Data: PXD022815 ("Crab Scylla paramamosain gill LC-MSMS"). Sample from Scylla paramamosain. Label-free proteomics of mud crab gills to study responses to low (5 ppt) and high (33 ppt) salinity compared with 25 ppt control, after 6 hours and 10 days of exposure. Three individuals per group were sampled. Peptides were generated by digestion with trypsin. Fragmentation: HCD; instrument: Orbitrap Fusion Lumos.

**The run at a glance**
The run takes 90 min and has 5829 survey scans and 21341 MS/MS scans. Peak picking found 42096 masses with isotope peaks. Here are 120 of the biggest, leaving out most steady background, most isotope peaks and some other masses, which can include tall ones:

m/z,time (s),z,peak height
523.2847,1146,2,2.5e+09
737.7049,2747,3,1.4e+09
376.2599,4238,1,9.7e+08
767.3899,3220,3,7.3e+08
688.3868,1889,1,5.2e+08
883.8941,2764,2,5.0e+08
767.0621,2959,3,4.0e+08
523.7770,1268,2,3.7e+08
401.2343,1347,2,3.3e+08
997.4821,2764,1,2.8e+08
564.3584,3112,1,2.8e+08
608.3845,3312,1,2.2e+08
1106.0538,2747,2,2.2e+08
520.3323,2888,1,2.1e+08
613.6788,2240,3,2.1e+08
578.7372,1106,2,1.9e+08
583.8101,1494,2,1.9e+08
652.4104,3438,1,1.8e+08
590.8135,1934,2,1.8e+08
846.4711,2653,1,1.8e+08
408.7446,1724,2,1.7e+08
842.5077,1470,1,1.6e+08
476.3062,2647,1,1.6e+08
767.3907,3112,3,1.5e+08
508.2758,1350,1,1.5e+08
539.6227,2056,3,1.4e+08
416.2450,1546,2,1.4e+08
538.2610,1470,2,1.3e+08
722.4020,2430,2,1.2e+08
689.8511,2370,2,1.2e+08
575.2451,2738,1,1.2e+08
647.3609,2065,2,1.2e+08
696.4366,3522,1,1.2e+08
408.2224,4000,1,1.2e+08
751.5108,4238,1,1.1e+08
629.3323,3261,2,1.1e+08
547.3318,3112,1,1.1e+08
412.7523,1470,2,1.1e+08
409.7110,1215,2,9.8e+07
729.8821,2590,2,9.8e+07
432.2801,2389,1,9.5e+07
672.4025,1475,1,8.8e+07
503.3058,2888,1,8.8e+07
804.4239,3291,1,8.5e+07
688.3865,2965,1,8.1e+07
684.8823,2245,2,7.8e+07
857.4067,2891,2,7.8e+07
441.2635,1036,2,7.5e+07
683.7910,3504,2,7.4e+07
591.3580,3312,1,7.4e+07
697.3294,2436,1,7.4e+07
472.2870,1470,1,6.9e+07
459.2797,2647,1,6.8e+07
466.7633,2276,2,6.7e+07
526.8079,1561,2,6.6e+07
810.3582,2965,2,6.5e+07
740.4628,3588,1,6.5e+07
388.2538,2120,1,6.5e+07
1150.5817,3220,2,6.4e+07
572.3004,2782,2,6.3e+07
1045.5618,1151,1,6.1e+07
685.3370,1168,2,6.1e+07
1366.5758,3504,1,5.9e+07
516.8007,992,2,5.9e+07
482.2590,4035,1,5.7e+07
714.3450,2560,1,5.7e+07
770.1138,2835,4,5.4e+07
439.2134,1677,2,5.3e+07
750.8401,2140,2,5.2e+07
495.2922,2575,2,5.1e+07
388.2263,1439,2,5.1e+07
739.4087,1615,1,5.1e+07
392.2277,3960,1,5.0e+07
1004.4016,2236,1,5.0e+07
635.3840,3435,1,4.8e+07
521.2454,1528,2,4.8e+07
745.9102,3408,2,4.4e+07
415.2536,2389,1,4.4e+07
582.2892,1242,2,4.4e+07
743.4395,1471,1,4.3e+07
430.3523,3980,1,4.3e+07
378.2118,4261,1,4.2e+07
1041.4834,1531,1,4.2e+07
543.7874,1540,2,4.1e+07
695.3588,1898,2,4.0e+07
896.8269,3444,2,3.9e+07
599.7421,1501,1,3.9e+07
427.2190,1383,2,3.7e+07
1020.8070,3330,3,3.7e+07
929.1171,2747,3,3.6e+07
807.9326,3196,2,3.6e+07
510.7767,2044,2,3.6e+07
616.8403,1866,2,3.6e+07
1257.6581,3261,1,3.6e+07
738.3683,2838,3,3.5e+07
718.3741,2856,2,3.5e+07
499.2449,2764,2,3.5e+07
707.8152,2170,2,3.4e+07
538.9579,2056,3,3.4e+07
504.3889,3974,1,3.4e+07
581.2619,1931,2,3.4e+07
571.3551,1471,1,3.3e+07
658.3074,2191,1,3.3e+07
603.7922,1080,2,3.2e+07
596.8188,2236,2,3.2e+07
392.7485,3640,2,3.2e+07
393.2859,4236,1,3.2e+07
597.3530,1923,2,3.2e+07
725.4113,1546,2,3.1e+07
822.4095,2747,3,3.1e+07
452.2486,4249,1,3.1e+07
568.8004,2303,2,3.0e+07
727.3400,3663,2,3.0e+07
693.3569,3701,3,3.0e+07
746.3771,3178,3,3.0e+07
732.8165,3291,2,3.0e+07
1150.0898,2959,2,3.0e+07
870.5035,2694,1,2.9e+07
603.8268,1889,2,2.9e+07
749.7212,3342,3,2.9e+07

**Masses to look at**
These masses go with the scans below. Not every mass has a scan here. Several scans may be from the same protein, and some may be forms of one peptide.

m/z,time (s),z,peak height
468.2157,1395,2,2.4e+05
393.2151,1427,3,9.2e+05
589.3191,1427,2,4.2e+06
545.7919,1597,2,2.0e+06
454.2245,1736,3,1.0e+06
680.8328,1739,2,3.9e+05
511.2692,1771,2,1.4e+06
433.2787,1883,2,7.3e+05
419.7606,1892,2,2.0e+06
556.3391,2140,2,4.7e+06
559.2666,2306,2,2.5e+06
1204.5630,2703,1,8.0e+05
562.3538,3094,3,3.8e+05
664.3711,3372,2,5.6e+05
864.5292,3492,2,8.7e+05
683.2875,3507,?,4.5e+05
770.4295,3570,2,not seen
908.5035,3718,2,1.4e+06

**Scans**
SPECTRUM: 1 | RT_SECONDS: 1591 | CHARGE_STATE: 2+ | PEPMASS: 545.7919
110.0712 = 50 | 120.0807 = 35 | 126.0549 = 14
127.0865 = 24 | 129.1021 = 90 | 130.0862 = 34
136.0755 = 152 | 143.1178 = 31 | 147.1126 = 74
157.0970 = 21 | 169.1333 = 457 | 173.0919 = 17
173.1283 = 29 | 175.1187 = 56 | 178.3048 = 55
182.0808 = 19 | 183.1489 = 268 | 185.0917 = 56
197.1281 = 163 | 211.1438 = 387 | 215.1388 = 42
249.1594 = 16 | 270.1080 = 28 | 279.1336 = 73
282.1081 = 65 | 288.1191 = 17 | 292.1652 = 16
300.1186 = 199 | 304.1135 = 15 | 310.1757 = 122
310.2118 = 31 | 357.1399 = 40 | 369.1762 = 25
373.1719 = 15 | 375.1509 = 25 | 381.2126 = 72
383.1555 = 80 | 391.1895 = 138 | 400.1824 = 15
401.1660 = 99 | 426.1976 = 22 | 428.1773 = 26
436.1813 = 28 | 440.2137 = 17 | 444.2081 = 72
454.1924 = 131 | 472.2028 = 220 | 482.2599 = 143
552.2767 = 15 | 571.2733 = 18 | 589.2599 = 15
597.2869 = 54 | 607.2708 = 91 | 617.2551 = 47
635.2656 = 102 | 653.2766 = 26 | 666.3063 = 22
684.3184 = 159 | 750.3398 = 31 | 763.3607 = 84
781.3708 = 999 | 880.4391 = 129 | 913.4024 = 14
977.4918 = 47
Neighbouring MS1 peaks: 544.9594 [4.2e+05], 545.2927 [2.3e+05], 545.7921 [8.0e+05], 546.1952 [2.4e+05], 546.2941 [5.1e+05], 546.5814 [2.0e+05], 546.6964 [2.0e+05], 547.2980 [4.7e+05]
Peak identities:
mz,ion
129.1021,y1-18
130.0862,y1-17
136.0755,imm(Y)
147.1126,y1
157.0970,int PS-28
169.1333,int PV-28
173.0919,int TA
183.1489,a2
185.0917,int PS
197.1281,int PV
211.1438,b2
270.1080,int DTA-18
282.1081,int PSD-18
288.1191,int DTA
292.1652,y2-18
300.1186,int PSD
304.1135,int SDT
310.1757,y2
310.2118,b3
375.1509,int SDTA
381.2126,y3
391.1895,y7^2
401.1660,int PSDT
472.2028,int PSDTA
482.2599,y4
597.2869,y5
635.2656,int PSDTAY
666.3063,y6-18
684.3184,y6
763.3607,y7-18
781.3708,y7
880.4391,y8
977.4918,y9
Top candidate: LPVPSDTAYK [firm]
From: Alpha-mannosidase (O3P69_014505, A0AAW0TCB6)

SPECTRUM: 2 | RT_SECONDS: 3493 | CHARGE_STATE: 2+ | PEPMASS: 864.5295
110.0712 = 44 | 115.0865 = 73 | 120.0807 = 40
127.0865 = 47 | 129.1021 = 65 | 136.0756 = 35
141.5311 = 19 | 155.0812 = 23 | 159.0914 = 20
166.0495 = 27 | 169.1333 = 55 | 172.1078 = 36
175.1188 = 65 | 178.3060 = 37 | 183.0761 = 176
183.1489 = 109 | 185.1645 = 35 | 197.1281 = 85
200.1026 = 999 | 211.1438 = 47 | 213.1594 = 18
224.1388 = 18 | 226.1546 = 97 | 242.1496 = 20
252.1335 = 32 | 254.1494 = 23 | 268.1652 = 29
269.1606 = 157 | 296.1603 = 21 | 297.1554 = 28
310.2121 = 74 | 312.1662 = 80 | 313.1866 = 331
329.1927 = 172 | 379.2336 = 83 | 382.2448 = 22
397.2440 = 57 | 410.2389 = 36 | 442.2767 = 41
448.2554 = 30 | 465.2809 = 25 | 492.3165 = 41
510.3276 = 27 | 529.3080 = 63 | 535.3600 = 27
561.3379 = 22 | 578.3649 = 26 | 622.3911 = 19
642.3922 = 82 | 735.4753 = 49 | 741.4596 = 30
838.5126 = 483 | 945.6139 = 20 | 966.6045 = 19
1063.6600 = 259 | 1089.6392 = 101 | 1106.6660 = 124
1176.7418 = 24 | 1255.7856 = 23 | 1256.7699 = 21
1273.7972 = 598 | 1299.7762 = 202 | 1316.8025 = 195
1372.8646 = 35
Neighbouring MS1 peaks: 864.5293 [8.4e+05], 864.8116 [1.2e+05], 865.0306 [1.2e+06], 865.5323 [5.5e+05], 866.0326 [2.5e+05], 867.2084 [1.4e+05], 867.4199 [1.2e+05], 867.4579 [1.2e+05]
Peak identities:
mz,ion
127.0865,int PG-28
155.0812,int PG
169.1333,int VP-28
172.1078,a2
175.1188,y1
183.0761,b2-17
183.1489,int PI-28
185.1645,int LV-28
197.1281,int VP
200.1026,b2
211.1438,int PI
213.1594,int LV
242.1496,int QL
268.1652,int IPG
269.1606,int PK[+43.0058]
296.1603,b3-17
310.2121,int LVP
312.1662,y3-17
313.1866,b3
329.1927,y3
382.2448,int IPK[+43.0058]
397.2440,int PVLS
442.2767,y4
465.2809,int PK[+43.0058]PV
510.3276,int PVLSI
529.3080,y5
578.3649,int PK[+43.0058]PVL
622.3911,b6
642.3922,y6
741.4596,y7
838.5126,y8
1089.6392,y10-17
1106.6660,y10
1299.7762,y12-17
1316.8025,y12
Top candidate: AQLVPIPK[+43.0058]PVLSIPGR [fair]
From: Alpha-mannosidase (O3P69_014505, A0AAW0TCB6), if the peptide is right

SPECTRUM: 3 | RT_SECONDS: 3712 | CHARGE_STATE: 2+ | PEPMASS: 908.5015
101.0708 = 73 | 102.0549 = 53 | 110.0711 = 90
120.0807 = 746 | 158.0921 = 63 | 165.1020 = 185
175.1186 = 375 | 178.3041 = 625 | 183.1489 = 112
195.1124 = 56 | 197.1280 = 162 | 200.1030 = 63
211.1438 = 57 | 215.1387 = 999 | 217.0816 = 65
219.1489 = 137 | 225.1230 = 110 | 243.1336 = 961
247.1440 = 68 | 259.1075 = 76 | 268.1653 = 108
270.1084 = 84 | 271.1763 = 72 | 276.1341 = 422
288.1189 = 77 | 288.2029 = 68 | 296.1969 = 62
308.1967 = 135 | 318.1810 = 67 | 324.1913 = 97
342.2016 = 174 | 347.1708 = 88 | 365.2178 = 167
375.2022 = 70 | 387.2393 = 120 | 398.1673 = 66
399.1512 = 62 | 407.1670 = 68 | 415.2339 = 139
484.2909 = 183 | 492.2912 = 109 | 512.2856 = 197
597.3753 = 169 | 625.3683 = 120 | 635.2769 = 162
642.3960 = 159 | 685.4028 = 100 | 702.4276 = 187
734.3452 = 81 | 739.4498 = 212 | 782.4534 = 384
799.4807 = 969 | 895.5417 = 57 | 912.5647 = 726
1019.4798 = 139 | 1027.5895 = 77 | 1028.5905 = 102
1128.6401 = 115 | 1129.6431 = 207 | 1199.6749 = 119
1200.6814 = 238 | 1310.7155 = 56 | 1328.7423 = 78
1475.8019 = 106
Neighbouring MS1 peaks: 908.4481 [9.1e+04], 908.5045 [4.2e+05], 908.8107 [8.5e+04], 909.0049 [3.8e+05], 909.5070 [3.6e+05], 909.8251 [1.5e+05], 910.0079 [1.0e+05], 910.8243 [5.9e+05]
Peak identities:
mz,ion
101.0708,imm(Q)
102.0549,a1
120.0807,imm(F)
158.0921,y1-17
175.1186,y1
183.1489,int IP-28
195.1124,int PP
200.1030,int QA
211.1438,int IP
215.1387,a2
217.0816,int TD
219.1489,int VF-28
225.1230,b2-18
243.1336,b2
247.1440,int VF
268.1653,int PLG
270.1084,int ATD-18
271.1763,y2-17
276.1341,int FQ
288.1189,int ATD
288.2029,y2
308.1967,int IPP
318.1810,int LGF
324.1913,b3-18
342.2016,b3
347.1708,int FQA
365.2178,int PPLG
375.2022,int VFQ
415.2339,int PLGF
492.2912,y4
512.2856,int PPLGF
625.3683,int PPLGFL
685.4028,y6-17
702.4276,y6
782.4534,y7-17
799.4807,y7
895.5417,y8-17
912.5647,y8
1027.5895,y9
1128.6401,y10
1199.6749,y11
1310.7155,y12-17
Top candidate: ELVFQATDIPPLGFLR [firm]
From: Alpha-mannosidase (O3P69_014505, A0AAW0TCB6)

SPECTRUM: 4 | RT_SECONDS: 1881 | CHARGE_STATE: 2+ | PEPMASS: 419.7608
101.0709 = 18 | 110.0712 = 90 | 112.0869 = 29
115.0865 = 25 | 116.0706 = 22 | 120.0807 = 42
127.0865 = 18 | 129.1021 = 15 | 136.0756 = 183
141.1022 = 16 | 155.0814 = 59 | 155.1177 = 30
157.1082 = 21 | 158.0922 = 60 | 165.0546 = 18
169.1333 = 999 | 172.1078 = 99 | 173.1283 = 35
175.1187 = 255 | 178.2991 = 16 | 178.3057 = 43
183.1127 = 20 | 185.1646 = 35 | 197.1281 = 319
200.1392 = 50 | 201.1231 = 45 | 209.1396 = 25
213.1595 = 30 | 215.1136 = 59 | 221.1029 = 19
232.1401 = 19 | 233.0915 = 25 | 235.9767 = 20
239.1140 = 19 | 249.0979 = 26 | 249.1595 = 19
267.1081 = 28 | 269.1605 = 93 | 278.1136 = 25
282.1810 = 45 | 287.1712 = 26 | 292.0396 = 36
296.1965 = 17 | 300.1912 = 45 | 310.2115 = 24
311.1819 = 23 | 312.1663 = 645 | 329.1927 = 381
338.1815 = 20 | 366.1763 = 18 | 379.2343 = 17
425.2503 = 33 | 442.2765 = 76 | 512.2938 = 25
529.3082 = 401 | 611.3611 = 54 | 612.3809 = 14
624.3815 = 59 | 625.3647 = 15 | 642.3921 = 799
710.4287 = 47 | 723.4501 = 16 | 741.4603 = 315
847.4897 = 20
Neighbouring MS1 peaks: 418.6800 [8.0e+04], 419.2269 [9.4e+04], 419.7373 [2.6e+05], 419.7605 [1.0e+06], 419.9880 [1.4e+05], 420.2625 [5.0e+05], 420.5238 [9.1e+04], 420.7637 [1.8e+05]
Peak identities:
mz,ion
112.0869,imm(R-17)
127.0865,int PG-28
155.0814,int PG
157.1082,y1-18
158.0922,y1-17
169.1333,a2
173.1283,int LS-28
175.1187,y1
183.1127,int LS-18
185.1646,int VL-28
197.1281,b2
201.1231,int LS
213.1595,int VL
215.1136,y2-17
232.1401,y2
282.1810,int VLS-18
300.1912,int VLS
310.2115,b3
311.1819,y3-18
312.1663,y3-17
329.1927,y3
379.2343,b4-18
425.2503,y4-17
442.2765,y4
529.3082,y5
624.3815,y6-18
625.3647,y6-17
642.3921,y6
723.4501,y7-18
741.4603,y7
Top candidate: PVLSIPGR [firm]
From: Alpha-mannosidase (O3P69_014505, A0AAW0TCB6)

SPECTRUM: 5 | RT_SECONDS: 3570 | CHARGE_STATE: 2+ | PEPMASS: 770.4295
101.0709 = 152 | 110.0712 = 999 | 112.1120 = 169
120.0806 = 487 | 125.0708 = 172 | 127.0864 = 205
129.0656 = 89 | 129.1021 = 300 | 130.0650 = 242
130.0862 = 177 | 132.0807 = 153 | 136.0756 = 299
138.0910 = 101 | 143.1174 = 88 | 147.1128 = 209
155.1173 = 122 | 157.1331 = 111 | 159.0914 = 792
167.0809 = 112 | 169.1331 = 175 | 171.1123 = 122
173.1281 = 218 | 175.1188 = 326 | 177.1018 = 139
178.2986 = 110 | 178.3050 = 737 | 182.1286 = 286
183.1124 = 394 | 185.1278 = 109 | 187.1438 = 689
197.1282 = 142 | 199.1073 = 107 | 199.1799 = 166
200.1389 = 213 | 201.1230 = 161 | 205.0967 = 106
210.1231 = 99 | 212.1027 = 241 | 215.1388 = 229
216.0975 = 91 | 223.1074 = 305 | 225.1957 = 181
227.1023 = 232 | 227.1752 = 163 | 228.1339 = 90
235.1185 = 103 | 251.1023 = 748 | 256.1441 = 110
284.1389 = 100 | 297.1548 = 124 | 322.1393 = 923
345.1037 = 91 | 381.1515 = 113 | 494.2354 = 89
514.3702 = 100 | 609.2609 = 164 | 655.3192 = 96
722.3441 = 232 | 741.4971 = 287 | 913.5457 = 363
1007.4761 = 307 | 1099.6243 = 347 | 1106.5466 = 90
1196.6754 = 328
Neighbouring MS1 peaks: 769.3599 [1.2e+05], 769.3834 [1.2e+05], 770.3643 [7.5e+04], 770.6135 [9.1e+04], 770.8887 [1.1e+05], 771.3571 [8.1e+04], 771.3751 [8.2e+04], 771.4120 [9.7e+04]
Peak identities:
mz,ion
159.0914,imm(W)
175.1188,y1
187.1438,a2
197.1282,b2-18
215.1388,b2
514.3702,y4
741.4971,y6
913.5457,y8
1099.6243,y9
1196.6754,y10
Top candidate: TLEPWGDNLLLLR [firm]
From: Alpha-mannosidase (O3P69_014505, A0AAW0TCB6)

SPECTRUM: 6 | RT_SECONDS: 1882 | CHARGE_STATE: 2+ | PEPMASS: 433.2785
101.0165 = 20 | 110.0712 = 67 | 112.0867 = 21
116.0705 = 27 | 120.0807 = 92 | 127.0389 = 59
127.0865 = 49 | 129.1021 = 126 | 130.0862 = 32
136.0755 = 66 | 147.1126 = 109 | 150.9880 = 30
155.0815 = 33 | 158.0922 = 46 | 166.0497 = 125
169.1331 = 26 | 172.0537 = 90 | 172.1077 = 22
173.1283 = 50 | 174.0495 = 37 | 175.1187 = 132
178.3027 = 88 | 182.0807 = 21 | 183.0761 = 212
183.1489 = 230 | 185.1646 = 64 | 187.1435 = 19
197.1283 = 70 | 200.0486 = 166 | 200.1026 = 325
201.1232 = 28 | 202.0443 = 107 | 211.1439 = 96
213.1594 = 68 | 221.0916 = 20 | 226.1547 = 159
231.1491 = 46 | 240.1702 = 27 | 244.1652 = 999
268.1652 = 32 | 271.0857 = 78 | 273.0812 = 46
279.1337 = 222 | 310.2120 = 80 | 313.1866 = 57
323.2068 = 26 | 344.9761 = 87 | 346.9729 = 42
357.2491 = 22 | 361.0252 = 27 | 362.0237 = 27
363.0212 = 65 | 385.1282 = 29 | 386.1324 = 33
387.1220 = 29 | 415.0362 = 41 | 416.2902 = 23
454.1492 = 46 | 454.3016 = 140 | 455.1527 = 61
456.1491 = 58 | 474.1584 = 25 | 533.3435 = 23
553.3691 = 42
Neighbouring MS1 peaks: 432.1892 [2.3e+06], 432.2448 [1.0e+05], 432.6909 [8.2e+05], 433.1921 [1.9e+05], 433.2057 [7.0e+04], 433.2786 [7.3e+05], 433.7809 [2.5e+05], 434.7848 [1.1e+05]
Peak identities:
mz,ion
129.1021,y1-18
130.0862,y1-17
147.1126,y1
172.1077,a2
183.0761,b2-17
200.1026,b2
226.1547,y2-18
244.1652,y2
310.2120,int LVP
313.1866,b3
357.2491,y3
454.3016,y4
553.3691,y5
Top candidate: AQLVPIPK [firm]
From: Alpha-mannosidase (O3P69_014505, A0AAW0TCB6)

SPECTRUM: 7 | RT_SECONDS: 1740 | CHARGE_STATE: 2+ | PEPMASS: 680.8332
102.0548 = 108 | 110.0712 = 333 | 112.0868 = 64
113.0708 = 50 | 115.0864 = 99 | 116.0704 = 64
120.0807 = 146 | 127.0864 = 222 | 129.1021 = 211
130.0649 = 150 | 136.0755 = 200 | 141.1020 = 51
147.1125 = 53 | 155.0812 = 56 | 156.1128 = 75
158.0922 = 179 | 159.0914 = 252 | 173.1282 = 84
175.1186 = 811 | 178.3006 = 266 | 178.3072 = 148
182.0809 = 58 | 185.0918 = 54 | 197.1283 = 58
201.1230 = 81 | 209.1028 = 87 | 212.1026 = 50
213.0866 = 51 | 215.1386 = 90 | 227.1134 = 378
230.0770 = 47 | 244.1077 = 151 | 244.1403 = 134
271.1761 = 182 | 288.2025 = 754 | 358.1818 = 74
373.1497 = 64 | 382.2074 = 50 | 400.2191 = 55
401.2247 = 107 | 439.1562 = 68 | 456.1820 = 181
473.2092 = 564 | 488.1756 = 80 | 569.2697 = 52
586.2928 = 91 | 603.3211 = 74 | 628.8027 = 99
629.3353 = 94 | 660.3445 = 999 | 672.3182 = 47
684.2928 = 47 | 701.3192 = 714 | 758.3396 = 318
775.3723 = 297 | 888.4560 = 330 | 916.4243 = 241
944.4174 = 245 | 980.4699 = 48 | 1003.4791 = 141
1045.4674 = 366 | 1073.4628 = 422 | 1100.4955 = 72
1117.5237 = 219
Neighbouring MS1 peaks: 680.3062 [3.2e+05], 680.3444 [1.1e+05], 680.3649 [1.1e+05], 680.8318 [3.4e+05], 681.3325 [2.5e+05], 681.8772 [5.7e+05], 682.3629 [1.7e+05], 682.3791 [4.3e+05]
Peak identities:
mz,ion
102.0548,imm(E)
112.0868,imm(R-17)
158.0922,y1-17
159.0914,imm(W)
175.1186,y1
227.1134,b2-17
230.0770,int ND
244.1077,int GW
244.1403,b2
271.1761,y2-17
288.2025,y2
358.1818,b3
373.1497,int GWE
400.2191,y3-17
456.1820,b4-17
473.2092,b4
488.1756,int DGWE
569.2697,b5-17
586.2928,b5
603.3211,y4
628.8027,y10-17^2
660.3445,y5
672.3182,precursor-17^2
684.2928,b6-17
701.3192,b6
758.3396,b7
775.3723,y6
888.4560,y7
916.4243,a8
944.4174,b8
1003.4791,y8
1045.4674,a9
1073.4628,b9
1100.4955,y9-17
1117.5237,y9
Top candidate: SRNDIDGWEIR [firm]
From: Cytochrome c oxidase subunit 5A, mitochondrial (O3P69_002780, A0AAW0UPW0)

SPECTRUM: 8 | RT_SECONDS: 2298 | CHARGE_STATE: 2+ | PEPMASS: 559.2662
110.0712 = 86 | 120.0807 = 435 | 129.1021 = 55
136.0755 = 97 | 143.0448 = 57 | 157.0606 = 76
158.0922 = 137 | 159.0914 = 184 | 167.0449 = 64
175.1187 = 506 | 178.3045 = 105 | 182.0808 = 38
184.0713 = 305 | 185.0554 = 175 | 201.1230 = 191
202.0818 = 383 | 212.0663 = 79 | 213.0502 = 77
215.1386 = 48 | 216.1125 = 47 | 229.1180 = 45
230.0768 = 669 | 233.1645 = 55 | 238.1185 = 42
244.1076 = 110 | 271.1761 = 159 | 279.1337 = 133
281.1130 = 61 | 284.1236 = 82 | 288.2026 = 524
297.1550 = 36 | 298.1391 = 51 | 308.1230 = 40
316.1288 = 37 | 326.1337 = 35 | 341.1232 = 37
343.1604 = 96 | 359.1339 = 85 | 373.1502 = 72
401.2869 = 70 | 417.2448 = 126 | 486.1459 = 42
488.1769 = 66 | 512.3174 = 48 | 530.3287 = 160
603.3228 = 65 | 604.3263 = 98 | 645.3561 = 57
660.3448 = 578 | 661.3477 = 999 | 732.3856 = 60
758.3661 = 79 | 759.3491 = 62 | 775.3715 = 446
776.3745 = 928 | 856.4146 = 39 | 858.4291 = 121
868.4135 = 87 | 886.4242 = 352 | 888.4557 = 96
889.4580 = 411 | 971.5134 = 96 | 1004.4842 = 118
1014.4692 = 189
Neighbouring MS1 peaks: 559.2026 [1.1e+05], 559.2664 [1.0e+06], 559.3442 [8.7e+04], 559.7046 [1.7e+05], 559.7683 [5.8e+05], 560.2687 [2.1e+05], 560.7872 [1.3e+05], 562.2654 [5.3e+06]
Compared with scan 7, the neutral mass is about 243.13 Da lighter. Recurring here: scan 7's y1, y2, y4, y5, y6 and y7. Moved by the same mass: scan 7's b4 to 230.0768 (b2 here), b5 to 343.1604 (b3 here).
Peak identities:
mz,ion
158.0922,y1-17
159.0914,imm(W)
175.1187,y1
202.0818,a2
212.0663,b2-18
213.0502,b2-17
230.0768,b2
271.1761,y2-17
288.2026,y2
326.1337,b3-17
343.1604,b3
359.1339,int DGW
373.1502,int GWE
417.2448,y3
488.1769,int DGWE
603.3228,y4
660.3448,y5
775.3715,y6
888.4557,y7
Top candidate: NDIDGWEIR [firm]
From: Cytochrome c oxidase subunit 5A, mitochondrial (O3P69_002780, A0AAW0UPW0)

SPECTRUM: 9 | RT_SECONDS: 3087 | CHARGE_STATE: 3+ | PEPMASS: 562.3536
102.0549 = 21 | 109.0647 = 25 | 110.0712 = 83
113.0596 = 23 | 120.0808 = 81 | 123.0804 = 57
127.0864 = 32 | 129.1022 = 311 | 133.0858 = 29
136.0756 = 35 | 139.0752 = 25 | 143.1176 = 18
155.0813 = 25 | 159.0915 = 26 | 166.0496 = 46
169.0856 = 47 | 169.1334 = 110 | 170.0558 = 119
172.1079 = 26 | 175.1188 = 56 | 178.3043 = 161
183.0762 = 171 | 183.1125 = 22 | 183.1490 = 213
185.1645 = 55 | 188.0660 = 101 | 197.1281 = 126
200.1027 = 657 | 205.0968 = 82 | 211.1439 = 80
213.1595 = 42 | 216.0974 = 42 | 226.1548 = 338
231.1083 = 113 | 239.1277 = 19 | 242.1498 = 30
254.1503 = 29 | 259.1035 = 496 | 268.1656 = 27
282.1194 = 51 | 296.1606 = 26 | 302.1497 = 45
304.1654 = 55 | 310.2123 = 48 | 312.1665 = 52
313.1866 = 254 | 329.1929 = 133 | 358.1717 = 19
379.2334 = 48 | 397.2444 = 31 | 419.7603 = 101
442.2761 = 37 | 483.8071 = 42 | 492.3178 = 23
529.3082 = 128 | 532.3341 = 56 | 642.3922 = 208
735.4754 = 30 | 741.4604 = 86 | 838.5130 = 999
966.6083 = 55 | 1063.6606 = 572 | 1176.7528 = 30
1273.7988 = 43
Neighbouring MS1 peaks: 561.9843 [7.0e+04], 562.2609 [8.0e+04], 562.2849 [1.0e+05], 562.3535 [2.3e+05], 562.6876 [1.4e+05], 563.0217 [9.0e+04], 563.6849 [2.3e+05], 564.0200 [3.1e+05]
Against scan 6, the neutral mass is about 819.50 Da heavier. Shared peaks include that scan's b2 and b3. Moved by the same mass: scan 6's y1 to 966.6083 (y9 here), y2 to 1063.6606 (y10 here), y3 to 1176.7528 (y11 here), y4 to 1273.7988 (y12 here).
Peak identities:
mz,ion
127.0864,int PG-28
155.0813,int PG
169.1334,int VP-28
172.1079,a2
175.1188,y1
183.0762,b2-17
183.1490,int PI-28
185.1645,int LV-28
197.1281,int VP
200.1027,b2
211.1439,int PI
213.1595,int LV
226.1548,int PK
242.1498,int QL
268.1656,int IPG
296.1606,b3-17
310.2123,int LVP
312.1665,y3-17
313.1866,b3
329.1929,y3
397.2444,int PVLS
419.7603,y8^2
442.2761,y4
483.8071,y9^2
529.3082,y5
532.3341,y10^2
642.3922,y6
741.4604,y7
838.5130,y8
966.6083,y9
1063.6606,y10
1176.7528,y11
1273.7988,y12
Top candidate: AQLVPIPKPVLSIPGR [firm]
From: Alpha-mannosidase (O3P69_014505, A0AAW0TCB6)

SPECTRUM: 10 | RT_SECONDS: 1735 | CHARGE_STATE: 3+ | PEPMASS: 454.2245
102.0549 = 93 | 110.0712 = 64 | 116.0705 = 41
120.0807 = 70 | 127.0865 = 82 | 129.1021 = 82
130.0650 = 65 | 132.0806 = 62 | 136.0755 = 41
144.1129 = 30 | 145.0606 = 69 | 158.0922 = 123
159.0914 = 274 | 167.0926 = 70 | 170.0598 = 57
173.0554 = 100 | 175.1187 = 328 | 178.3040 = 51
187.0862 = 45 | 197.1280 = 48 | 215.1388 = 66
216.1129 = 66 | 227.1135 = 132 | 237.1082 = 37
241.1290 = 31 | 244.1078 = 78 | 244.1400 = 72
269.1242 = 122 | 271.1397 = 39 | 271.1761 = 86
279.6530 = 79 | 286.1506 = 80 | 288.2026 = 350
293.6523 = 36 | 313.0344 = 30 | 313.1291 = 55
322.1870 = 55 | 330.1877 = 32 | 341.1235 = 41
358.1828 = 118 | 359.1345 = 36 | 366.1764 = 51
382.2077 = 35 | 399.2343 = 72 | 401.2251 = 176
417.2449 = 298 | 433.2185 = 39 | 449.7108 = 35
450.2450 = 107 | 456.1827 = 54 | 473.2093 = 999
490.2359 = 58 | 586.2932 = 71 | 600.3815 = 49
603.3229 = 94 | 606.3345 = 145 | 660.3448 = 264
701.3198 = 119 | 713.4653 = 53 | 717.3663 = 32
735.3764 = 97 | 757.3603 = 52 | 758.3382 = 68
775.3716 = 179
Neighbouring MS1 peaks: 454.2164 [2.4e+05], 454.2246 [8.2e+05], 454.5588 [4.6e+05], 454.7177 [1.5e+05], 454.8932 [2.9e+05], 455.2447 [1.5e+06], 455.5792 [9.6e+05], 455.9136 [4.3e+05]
Same neutral mass as scan 7, at another charge and at about the same time. Shared peaks include that scan's b5, b6, b7, y1, y2, y4, y5 and y6.
Peak identities:
mz,ion
102.0549,imm(E)
145.0606,int DG-28
158.0922,y1-17
159.0914,imm(W)
173.0554,int DG
175.1187,y1
216.1129,int GW-28
227.1135,b2-17
237.1082,b4^2
244.1078,int GW
244.1400,b2
271.1761,y2-17
288.2026,y2
293.6523,b5^2
330.1877,a3
358.1828,b3
359.1345,int DGW
399.2343,y3-18
417.2449,y3
456.1827,b4-17
473.2093,b4
586.2932,b5
603.3229,y4
660.3448,y5
701.3198,b6
757.3603,y6-18
758.3382,b7
775.3716,y6
Top candidate: SRNDIDGWEIR [firm]
From: Cytochrome c oxidase subunit 5A, mitochondrial (O3P69_002780, A0AAW0UPW0)

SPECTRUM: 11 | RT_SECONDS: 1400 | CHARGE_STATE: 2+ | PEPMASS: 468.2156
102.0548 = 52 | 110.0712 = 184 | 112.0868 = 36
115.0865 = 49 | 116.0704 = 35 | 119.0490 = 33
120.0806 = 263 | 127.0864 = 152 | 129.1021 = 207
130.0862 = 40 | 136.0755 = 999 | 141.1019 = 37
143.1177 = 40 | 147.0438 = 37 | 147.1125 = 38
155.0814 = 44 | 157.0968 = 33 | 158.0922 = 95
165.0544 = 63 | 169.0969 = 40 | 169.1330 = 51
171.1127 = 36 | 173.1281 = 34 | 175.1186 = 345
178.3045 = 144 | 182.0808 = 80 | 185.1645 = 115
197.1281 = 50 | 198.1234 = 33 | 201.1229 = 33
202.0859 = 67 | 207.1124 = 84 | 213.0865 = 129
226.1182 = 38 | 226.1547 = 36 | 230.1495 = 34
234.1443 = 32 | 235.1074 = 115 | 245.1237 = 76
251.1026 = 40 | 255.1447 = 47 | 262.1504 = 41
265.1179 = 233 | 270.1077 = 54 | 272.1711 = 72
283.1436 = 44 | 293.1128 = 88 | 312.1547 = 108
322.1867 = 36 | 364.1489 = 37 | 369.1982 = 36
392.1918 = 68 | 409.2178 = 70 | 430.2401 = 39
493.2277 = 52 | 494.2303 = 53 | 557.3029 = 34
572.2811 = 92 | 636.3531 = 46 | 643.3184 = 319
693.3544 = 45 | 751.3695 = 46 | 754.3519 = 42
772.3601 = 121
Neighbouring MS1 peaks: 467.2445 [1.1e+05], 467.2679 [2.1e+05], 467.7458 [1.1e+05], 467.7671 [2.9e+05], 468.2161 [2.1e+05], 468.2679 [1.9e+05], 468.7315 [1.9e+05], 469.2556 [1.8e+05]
Peak identities:
mz,ion
102.0548,imm(E)
112.0868,imm(R-17)
120.0806,imm(F)
136.0755,imm(Y)
158.0922,y1-17
175.1186,y1
207.1124,int AY-28
235.1074,int AY
245.1237,y2-17
262.1504,y2
265.1179,a2
293.1128,b2
364.1489,b3
392.1918,y3-17
409.2178,y3
572.2811,y4
643.3184,y5
754.3519,y6-18
772.3601,y6
Top candidate: YEAYFSR [firm]
From: Cytochrome c oxidase subunit 5A, mitochondrial (O3P69_002780, A0AAW0UPW0)

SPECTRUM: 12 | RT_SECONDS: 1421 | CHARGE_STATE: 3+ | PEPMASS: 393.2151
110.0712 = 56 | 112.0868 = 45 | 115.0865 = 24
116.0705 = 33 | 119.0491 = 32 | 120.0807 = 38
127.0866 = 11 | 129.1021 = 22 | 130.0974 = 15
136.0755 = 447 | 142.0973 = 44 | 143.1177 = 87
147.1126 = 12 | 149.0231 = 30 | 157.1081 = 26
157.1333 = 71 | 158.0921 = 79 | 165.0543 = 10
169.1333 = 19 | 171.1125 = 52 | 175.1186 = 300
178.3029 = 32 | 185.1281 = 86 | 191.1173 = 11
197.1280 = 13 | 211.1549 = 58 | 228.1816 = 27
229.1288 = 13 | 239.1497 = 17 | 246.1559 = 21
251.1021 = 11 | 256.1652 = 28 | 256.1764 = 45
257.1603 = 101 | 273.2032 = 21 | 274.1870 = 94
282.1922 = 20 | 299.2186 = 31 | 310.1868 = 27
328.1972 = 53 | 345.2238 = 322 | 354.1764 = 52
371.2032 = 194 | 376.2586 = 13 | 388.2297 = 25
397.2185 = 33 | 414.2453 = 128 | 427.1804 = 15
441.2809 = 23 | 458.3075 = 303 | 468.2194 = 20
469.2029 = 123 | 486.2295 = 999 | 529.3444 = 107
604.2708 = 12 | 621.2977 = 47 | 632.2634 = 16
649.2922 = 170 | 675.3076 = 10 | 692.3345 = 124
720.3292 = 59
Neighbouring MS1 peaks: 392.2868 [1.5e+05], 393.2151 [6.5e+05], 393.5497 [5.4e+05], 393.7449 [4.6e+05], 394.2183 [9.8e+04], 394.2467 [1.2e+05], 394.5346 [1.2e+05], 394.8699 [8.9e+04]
Peak identities:
mz,ion
112.0868,imm(R-17)
120.0807,b2-17^2
136.0755,imm(Y)
143.1177,int AV-28
157.1081,y1-18
157.1333,int AL-28
158.0921,y1-17
171.1125,int AV
175.1186,y1
185.1281,int AL
228.1816,a2
239.1497,b2-17
256.1652,int ALA
256.1764,b2
257.1603,y2-17
274.1870,y2
328.1972,y3-17
345.2238,y3
354.1764,b3-17
371.2032,b3
441.2809,y4-17
458.3075,y4
468.2194,b4-18
469.2029,b4-17
486.2295,b4
529.3444,y5
621.2977,a5
632.2634,b5-17
649.2922,b5
692.3345,a6
720.3292,b6
Top candidate: RVDDYALAVR [firm]
From: Cytochrome c oxidase subunit 5A, mitochondrial (O3P69_002780, A0AAW0UPW0)

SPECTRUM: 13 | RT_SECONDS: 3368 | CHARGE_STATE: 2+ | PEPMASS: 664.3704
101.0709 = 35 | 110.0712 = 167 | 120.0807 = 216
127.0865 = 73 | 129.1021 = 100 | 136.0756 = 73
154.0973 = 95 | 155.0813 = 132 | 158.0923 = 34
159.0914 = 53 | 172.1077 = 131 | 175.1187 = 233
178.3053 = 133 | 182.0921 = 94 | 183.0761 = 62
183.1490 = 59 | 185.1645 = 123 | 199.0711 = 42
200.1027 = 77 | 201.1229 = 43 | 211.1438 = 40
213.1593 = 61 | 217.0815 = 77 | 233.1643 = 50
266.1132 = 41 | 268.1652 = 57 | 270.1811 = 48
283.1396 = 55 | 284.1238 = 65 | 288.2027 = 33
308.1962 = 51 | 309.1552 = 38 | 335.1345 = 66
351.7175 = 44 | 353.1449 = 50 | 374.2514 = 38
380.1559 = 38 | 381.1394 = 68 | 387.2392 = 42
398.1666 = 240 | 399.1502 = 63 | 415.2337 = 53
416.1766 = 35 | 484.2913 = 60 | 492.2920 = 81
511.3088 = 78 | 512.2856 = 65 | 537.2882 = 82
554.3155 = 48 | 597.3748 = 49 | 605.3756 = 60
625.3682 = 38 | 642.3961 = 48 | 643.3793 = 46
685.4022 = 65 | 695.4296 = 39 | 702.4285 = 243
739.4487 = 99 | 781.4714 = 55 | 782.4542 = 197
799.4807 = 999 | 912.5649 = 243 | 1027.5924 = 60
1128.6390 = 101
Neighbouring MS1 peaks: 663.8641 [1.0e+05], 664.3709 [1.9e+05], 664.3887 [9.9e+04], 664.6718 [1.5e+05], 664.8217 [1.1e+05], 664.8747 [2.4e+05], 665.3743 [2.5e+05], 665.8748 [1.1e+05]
Compared with scan 3, this peptide measures about 488.26 Da lighter. The peaks in common include scan 3's y1, y2, y4, y6, y7, y8, y9 and y10.
Peak identities:
mz,ion
101.0709,a1
120.0807,imm(F)
158.0923,y1-17
172.1077,a2
175.1187,y1
182.0921,b2-18
183.0761,b2-17
183.1490,int IP-28
199.0711,int TD-18
200.1027,b2
211.1438,int IP
217.0815,int TD
268.1652,int PLG
283.1396,b3-18
284.1238,b3-17
288.2027,y2
308.1962,int IPP
351.7175,y6^2
398.1666,b4-18
399.1502,b4-17
415.2337,int PLGF
416.1766,b4
492.2920,y4
512.2856,int PPLGF
605.3756,y5
625.3682,int PPLGFL
685.4022,y6-17
702.4285,y6
782.4542,y7-17
799.4807,y7
912.5649,y8
1027.5924,y9
1128.6390,y10
Top candidate: QATDIPPLGFLR [firm]
From: Alpha-mannosidase (O3P69_014505, A0AAW0TCB6)

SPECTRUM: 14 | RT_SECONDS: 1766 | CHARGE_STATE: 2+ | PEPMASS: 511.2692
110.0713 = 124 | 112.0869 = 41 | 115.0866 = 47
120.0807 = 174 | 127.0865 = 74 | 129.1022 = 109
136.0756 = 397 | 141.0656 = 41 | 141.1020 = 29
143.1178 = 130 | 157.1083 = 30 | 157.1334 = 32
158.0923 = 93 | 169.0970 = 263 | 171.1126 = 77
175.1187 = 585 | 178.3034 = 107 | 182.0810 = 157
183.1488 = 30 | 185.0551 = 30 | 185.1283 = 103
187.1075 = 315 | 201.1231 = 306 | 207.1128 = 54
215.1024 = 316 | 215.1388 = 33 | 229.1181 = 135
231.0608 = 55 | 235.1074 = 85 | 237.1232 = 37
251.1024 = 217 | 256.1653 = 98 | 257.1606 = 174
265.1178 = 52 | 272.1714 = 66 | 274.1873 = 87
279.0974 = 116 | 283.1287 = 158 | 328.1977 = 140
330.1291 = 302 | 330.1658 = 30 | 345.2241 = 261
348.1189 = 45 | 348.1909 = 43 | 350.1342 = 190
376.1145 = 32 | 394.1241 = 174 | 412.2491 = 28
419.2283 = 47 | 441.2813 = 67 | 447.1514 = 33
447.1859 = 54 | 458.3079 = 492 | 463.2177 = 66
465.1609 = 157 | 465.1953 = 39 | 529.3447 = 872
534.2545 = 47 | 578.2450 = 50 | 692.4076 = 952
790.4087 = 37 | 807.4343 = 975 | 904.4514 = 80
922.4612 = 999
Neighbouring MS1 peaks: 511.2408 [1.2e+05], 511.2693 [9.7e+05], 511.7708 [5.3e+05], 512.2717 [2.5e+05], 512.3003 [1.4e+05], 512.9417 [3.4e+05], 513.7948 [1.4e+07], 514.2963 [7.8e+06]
Against scan 12, the neutral mass is about 156.10 Da lighter. Shared peaks include that scan's y1, y2, y3, y4 and y5. Shifted by that mass: that scan's b3 to 215.1024 (b2 here), b4 to 330.1291 (b3 here).
Peak identities:
mz,ion
112.0869,imm(R-17)
136.0756,imm(Y)
143.1178,int AV-28
157.1083,y1-18
157.1334,int AL-28
158.0923,y1-17
171.1126,int AV
175.1187,y1
185.1283,int AL
187.1075,a2
207.1128,int YA-28
215.1024,b2
231.0608,int DD
235.1074,int YA
251.1024,int DY-28
256.1653,int ALA
257.1606,y2-17
274.1873,y2
279.0974,int DY
328.1977,y3-17
330.1291,b3
345.2241,y3
348.1909,int YAL
350.1342,int DYA
394.1241,int DDY
419.2283,int YALA
441.2813,y4-17
458.3079,y4
463.2177,int DYAL
465.1609,int DDYA
529.3447,y5
692.4076,y6
790.4087,y7-17
807.4343,y7
904.4514,y8-18
922.4612,y8
Top candidate: VDDYALAVR [firm]
From: Cytochrome c oxidase subunit 5A, mitochondrial (O3P69_002780, A0AAW0UPW0)

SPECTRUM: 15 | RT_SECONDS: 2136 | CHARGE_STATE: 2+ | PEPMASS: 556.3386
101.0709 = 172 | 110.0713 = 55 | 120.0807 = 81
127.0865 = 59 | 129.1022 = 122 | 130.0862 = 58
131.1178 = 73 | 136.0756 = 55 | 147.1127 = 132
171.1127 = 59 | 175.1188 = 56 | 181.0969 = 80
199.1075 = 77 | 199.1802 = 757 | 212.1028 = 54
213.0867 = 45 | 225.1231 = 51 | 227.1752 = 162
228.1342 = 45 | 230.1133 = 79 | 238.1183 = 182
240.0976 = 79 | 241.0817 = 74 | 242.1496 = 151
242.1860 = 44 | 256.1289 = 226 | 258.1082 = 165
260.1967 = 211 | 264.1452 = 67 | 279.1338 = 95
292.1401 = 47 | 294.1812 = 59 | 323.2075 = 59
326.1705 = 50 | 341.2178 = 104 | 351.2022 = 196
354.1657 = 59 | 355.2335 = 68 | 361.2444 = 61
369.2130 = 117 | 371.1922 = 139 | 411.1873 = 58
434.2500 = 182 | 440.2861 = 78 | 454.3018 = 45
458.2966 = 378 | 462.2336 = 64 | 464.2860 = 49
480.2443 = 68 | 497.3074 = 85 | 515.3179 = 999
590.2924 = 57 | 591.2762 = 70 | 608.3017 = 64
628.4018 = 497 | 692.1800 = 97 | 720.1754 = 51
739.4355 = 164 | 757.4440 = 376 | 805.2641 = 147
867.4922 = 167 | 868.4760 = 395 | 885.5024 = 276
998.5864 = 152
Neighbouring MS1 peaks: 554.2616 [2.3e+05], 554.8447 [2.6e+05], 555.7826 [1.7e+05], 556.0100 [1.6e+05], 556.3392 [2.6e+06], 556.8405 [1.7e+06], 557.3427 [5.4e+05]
Peak identities:
mz,ion
101.0709,imm(Q)
129.1022,y1-18
130.0862,y1-17
147.1127,y1
171.1127,int IG
181.0969,int PT-18
199.1075,int PT
199.1802,a2
227.1752,b2
230.1133,int QE-28
238.1183,int GPT-18
240.0976,int QE-18
242.1496,int LQ
242.1860,y2-18
256.1289,int GPT
258.1082,int QE
260.1967,y2
355.2335,b3
361.2444,y3
369.2130,int IGPT
371.1922,int LQE
434.2500,y8-18^2
440.2861,y4-18
458.2966,y4
497.3074,y5-18
515.3179,y5
628.4018,y6
739.4355,y7-18
757.4440,y7
867.4922,y8-18
868.4760,y8-17
885.5024,y8
998.5864,y9
Top candidate: ILQEIGPTLK [firm]
From: Cytochrome c oxidase subunit 5A, mitochondrial (O3P69_002780, A0AAW0UPW0)

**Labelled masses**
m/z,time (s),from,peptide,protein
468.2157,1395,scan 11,YEAYFSR,"Cytochrome c oxidase subunit 5A, mitochondrial (A0AAW0UPW0)"
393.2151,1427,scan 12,RVDDYALAVR,"Cytochrome c oxidase subunit 5A, mitochondrial (A0AAW0UPW0)"
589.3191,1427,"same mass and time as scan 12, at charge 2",RVDDYALAVR,"Cytochrome c oxidase subunit 5A, mitochondrial (A0AAW0UPW0)"
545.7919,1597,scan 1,LPVPSDTAYK,Alpha-mannosidase (A0AAW0TCB6)
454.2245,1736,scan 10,SRNDIDGWEIR,"Cytochrome c oxidase subunit 5A, mitochondrial (A0AAW0UPW0)"
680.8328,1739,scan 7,SRNDIDGWEIR,"Cytochrome c oxidase subunit 5A, mitochondrial (A0AAW0UPW0)"
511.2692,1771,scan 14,VDDYALAVR,"Cytochrome c oxidase subunit 5A, mitochondrial (A0AAW0UPW0)"
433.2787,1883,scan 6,AQLVPIPK,Alpha-mannosidase (A0AAW0TCB6)
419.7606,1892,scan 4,PVLSIPGR,Alpha-mannosidase (A0AAW0TCB6)
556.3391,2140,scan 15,ILQEIGPTLK,"Cytochrome c oxidase subunit 5A, mitochondrial (A0AAW0UPW0)"
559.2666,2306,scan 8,NDIDGWEIR,"Cytochrome c oxidase subunit 5A, mitochondrial (A0AAW0UPW0)"
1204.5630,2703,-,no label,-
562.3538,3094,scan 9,AQLVPIPKPVLSIPGR,Alpha-mannosidase (A0AAW0TCB6)
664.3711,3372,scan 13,QATDIPPLGFLR,Alpha-mannosidase (A0AAW0TCB6)
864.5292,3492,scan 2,AQLVPIPK[+43.0058]PVLSIPGR (uncertain),"Alpha-mannosidase (A0AAW0TCB6), if the peptide is right"
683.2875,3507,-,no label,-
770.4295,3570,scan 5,TLEPWGDNLLLLR,Alpha-mannosidase (A0AAW0TCB6)
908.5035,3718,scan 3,ELVFQATDIPPLGFLR,Alpha-mannosidase (A0AAW0TCB6)

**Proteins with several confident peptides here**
- Scans 1, 3, 4, 5, 6, 9 and 13: 7 peptides of Alpha-mannosidase (O3P69_014505, A0AAW0TCB6). These scans cover residues 503-512, 523-538, 545-560 and 903-915 of its 1018 residues. Scan 2 may belong here too.
- Scans 7, 8, 10, 11, 12, 14 and 15: 6 peptides of Cytochrome c oxidase subunit 5A, mitochondrial (O3P69_002780, A0AAW0UPW0). These scans cover residues 81-96, 123-132 and 152-161 of its 185 residues.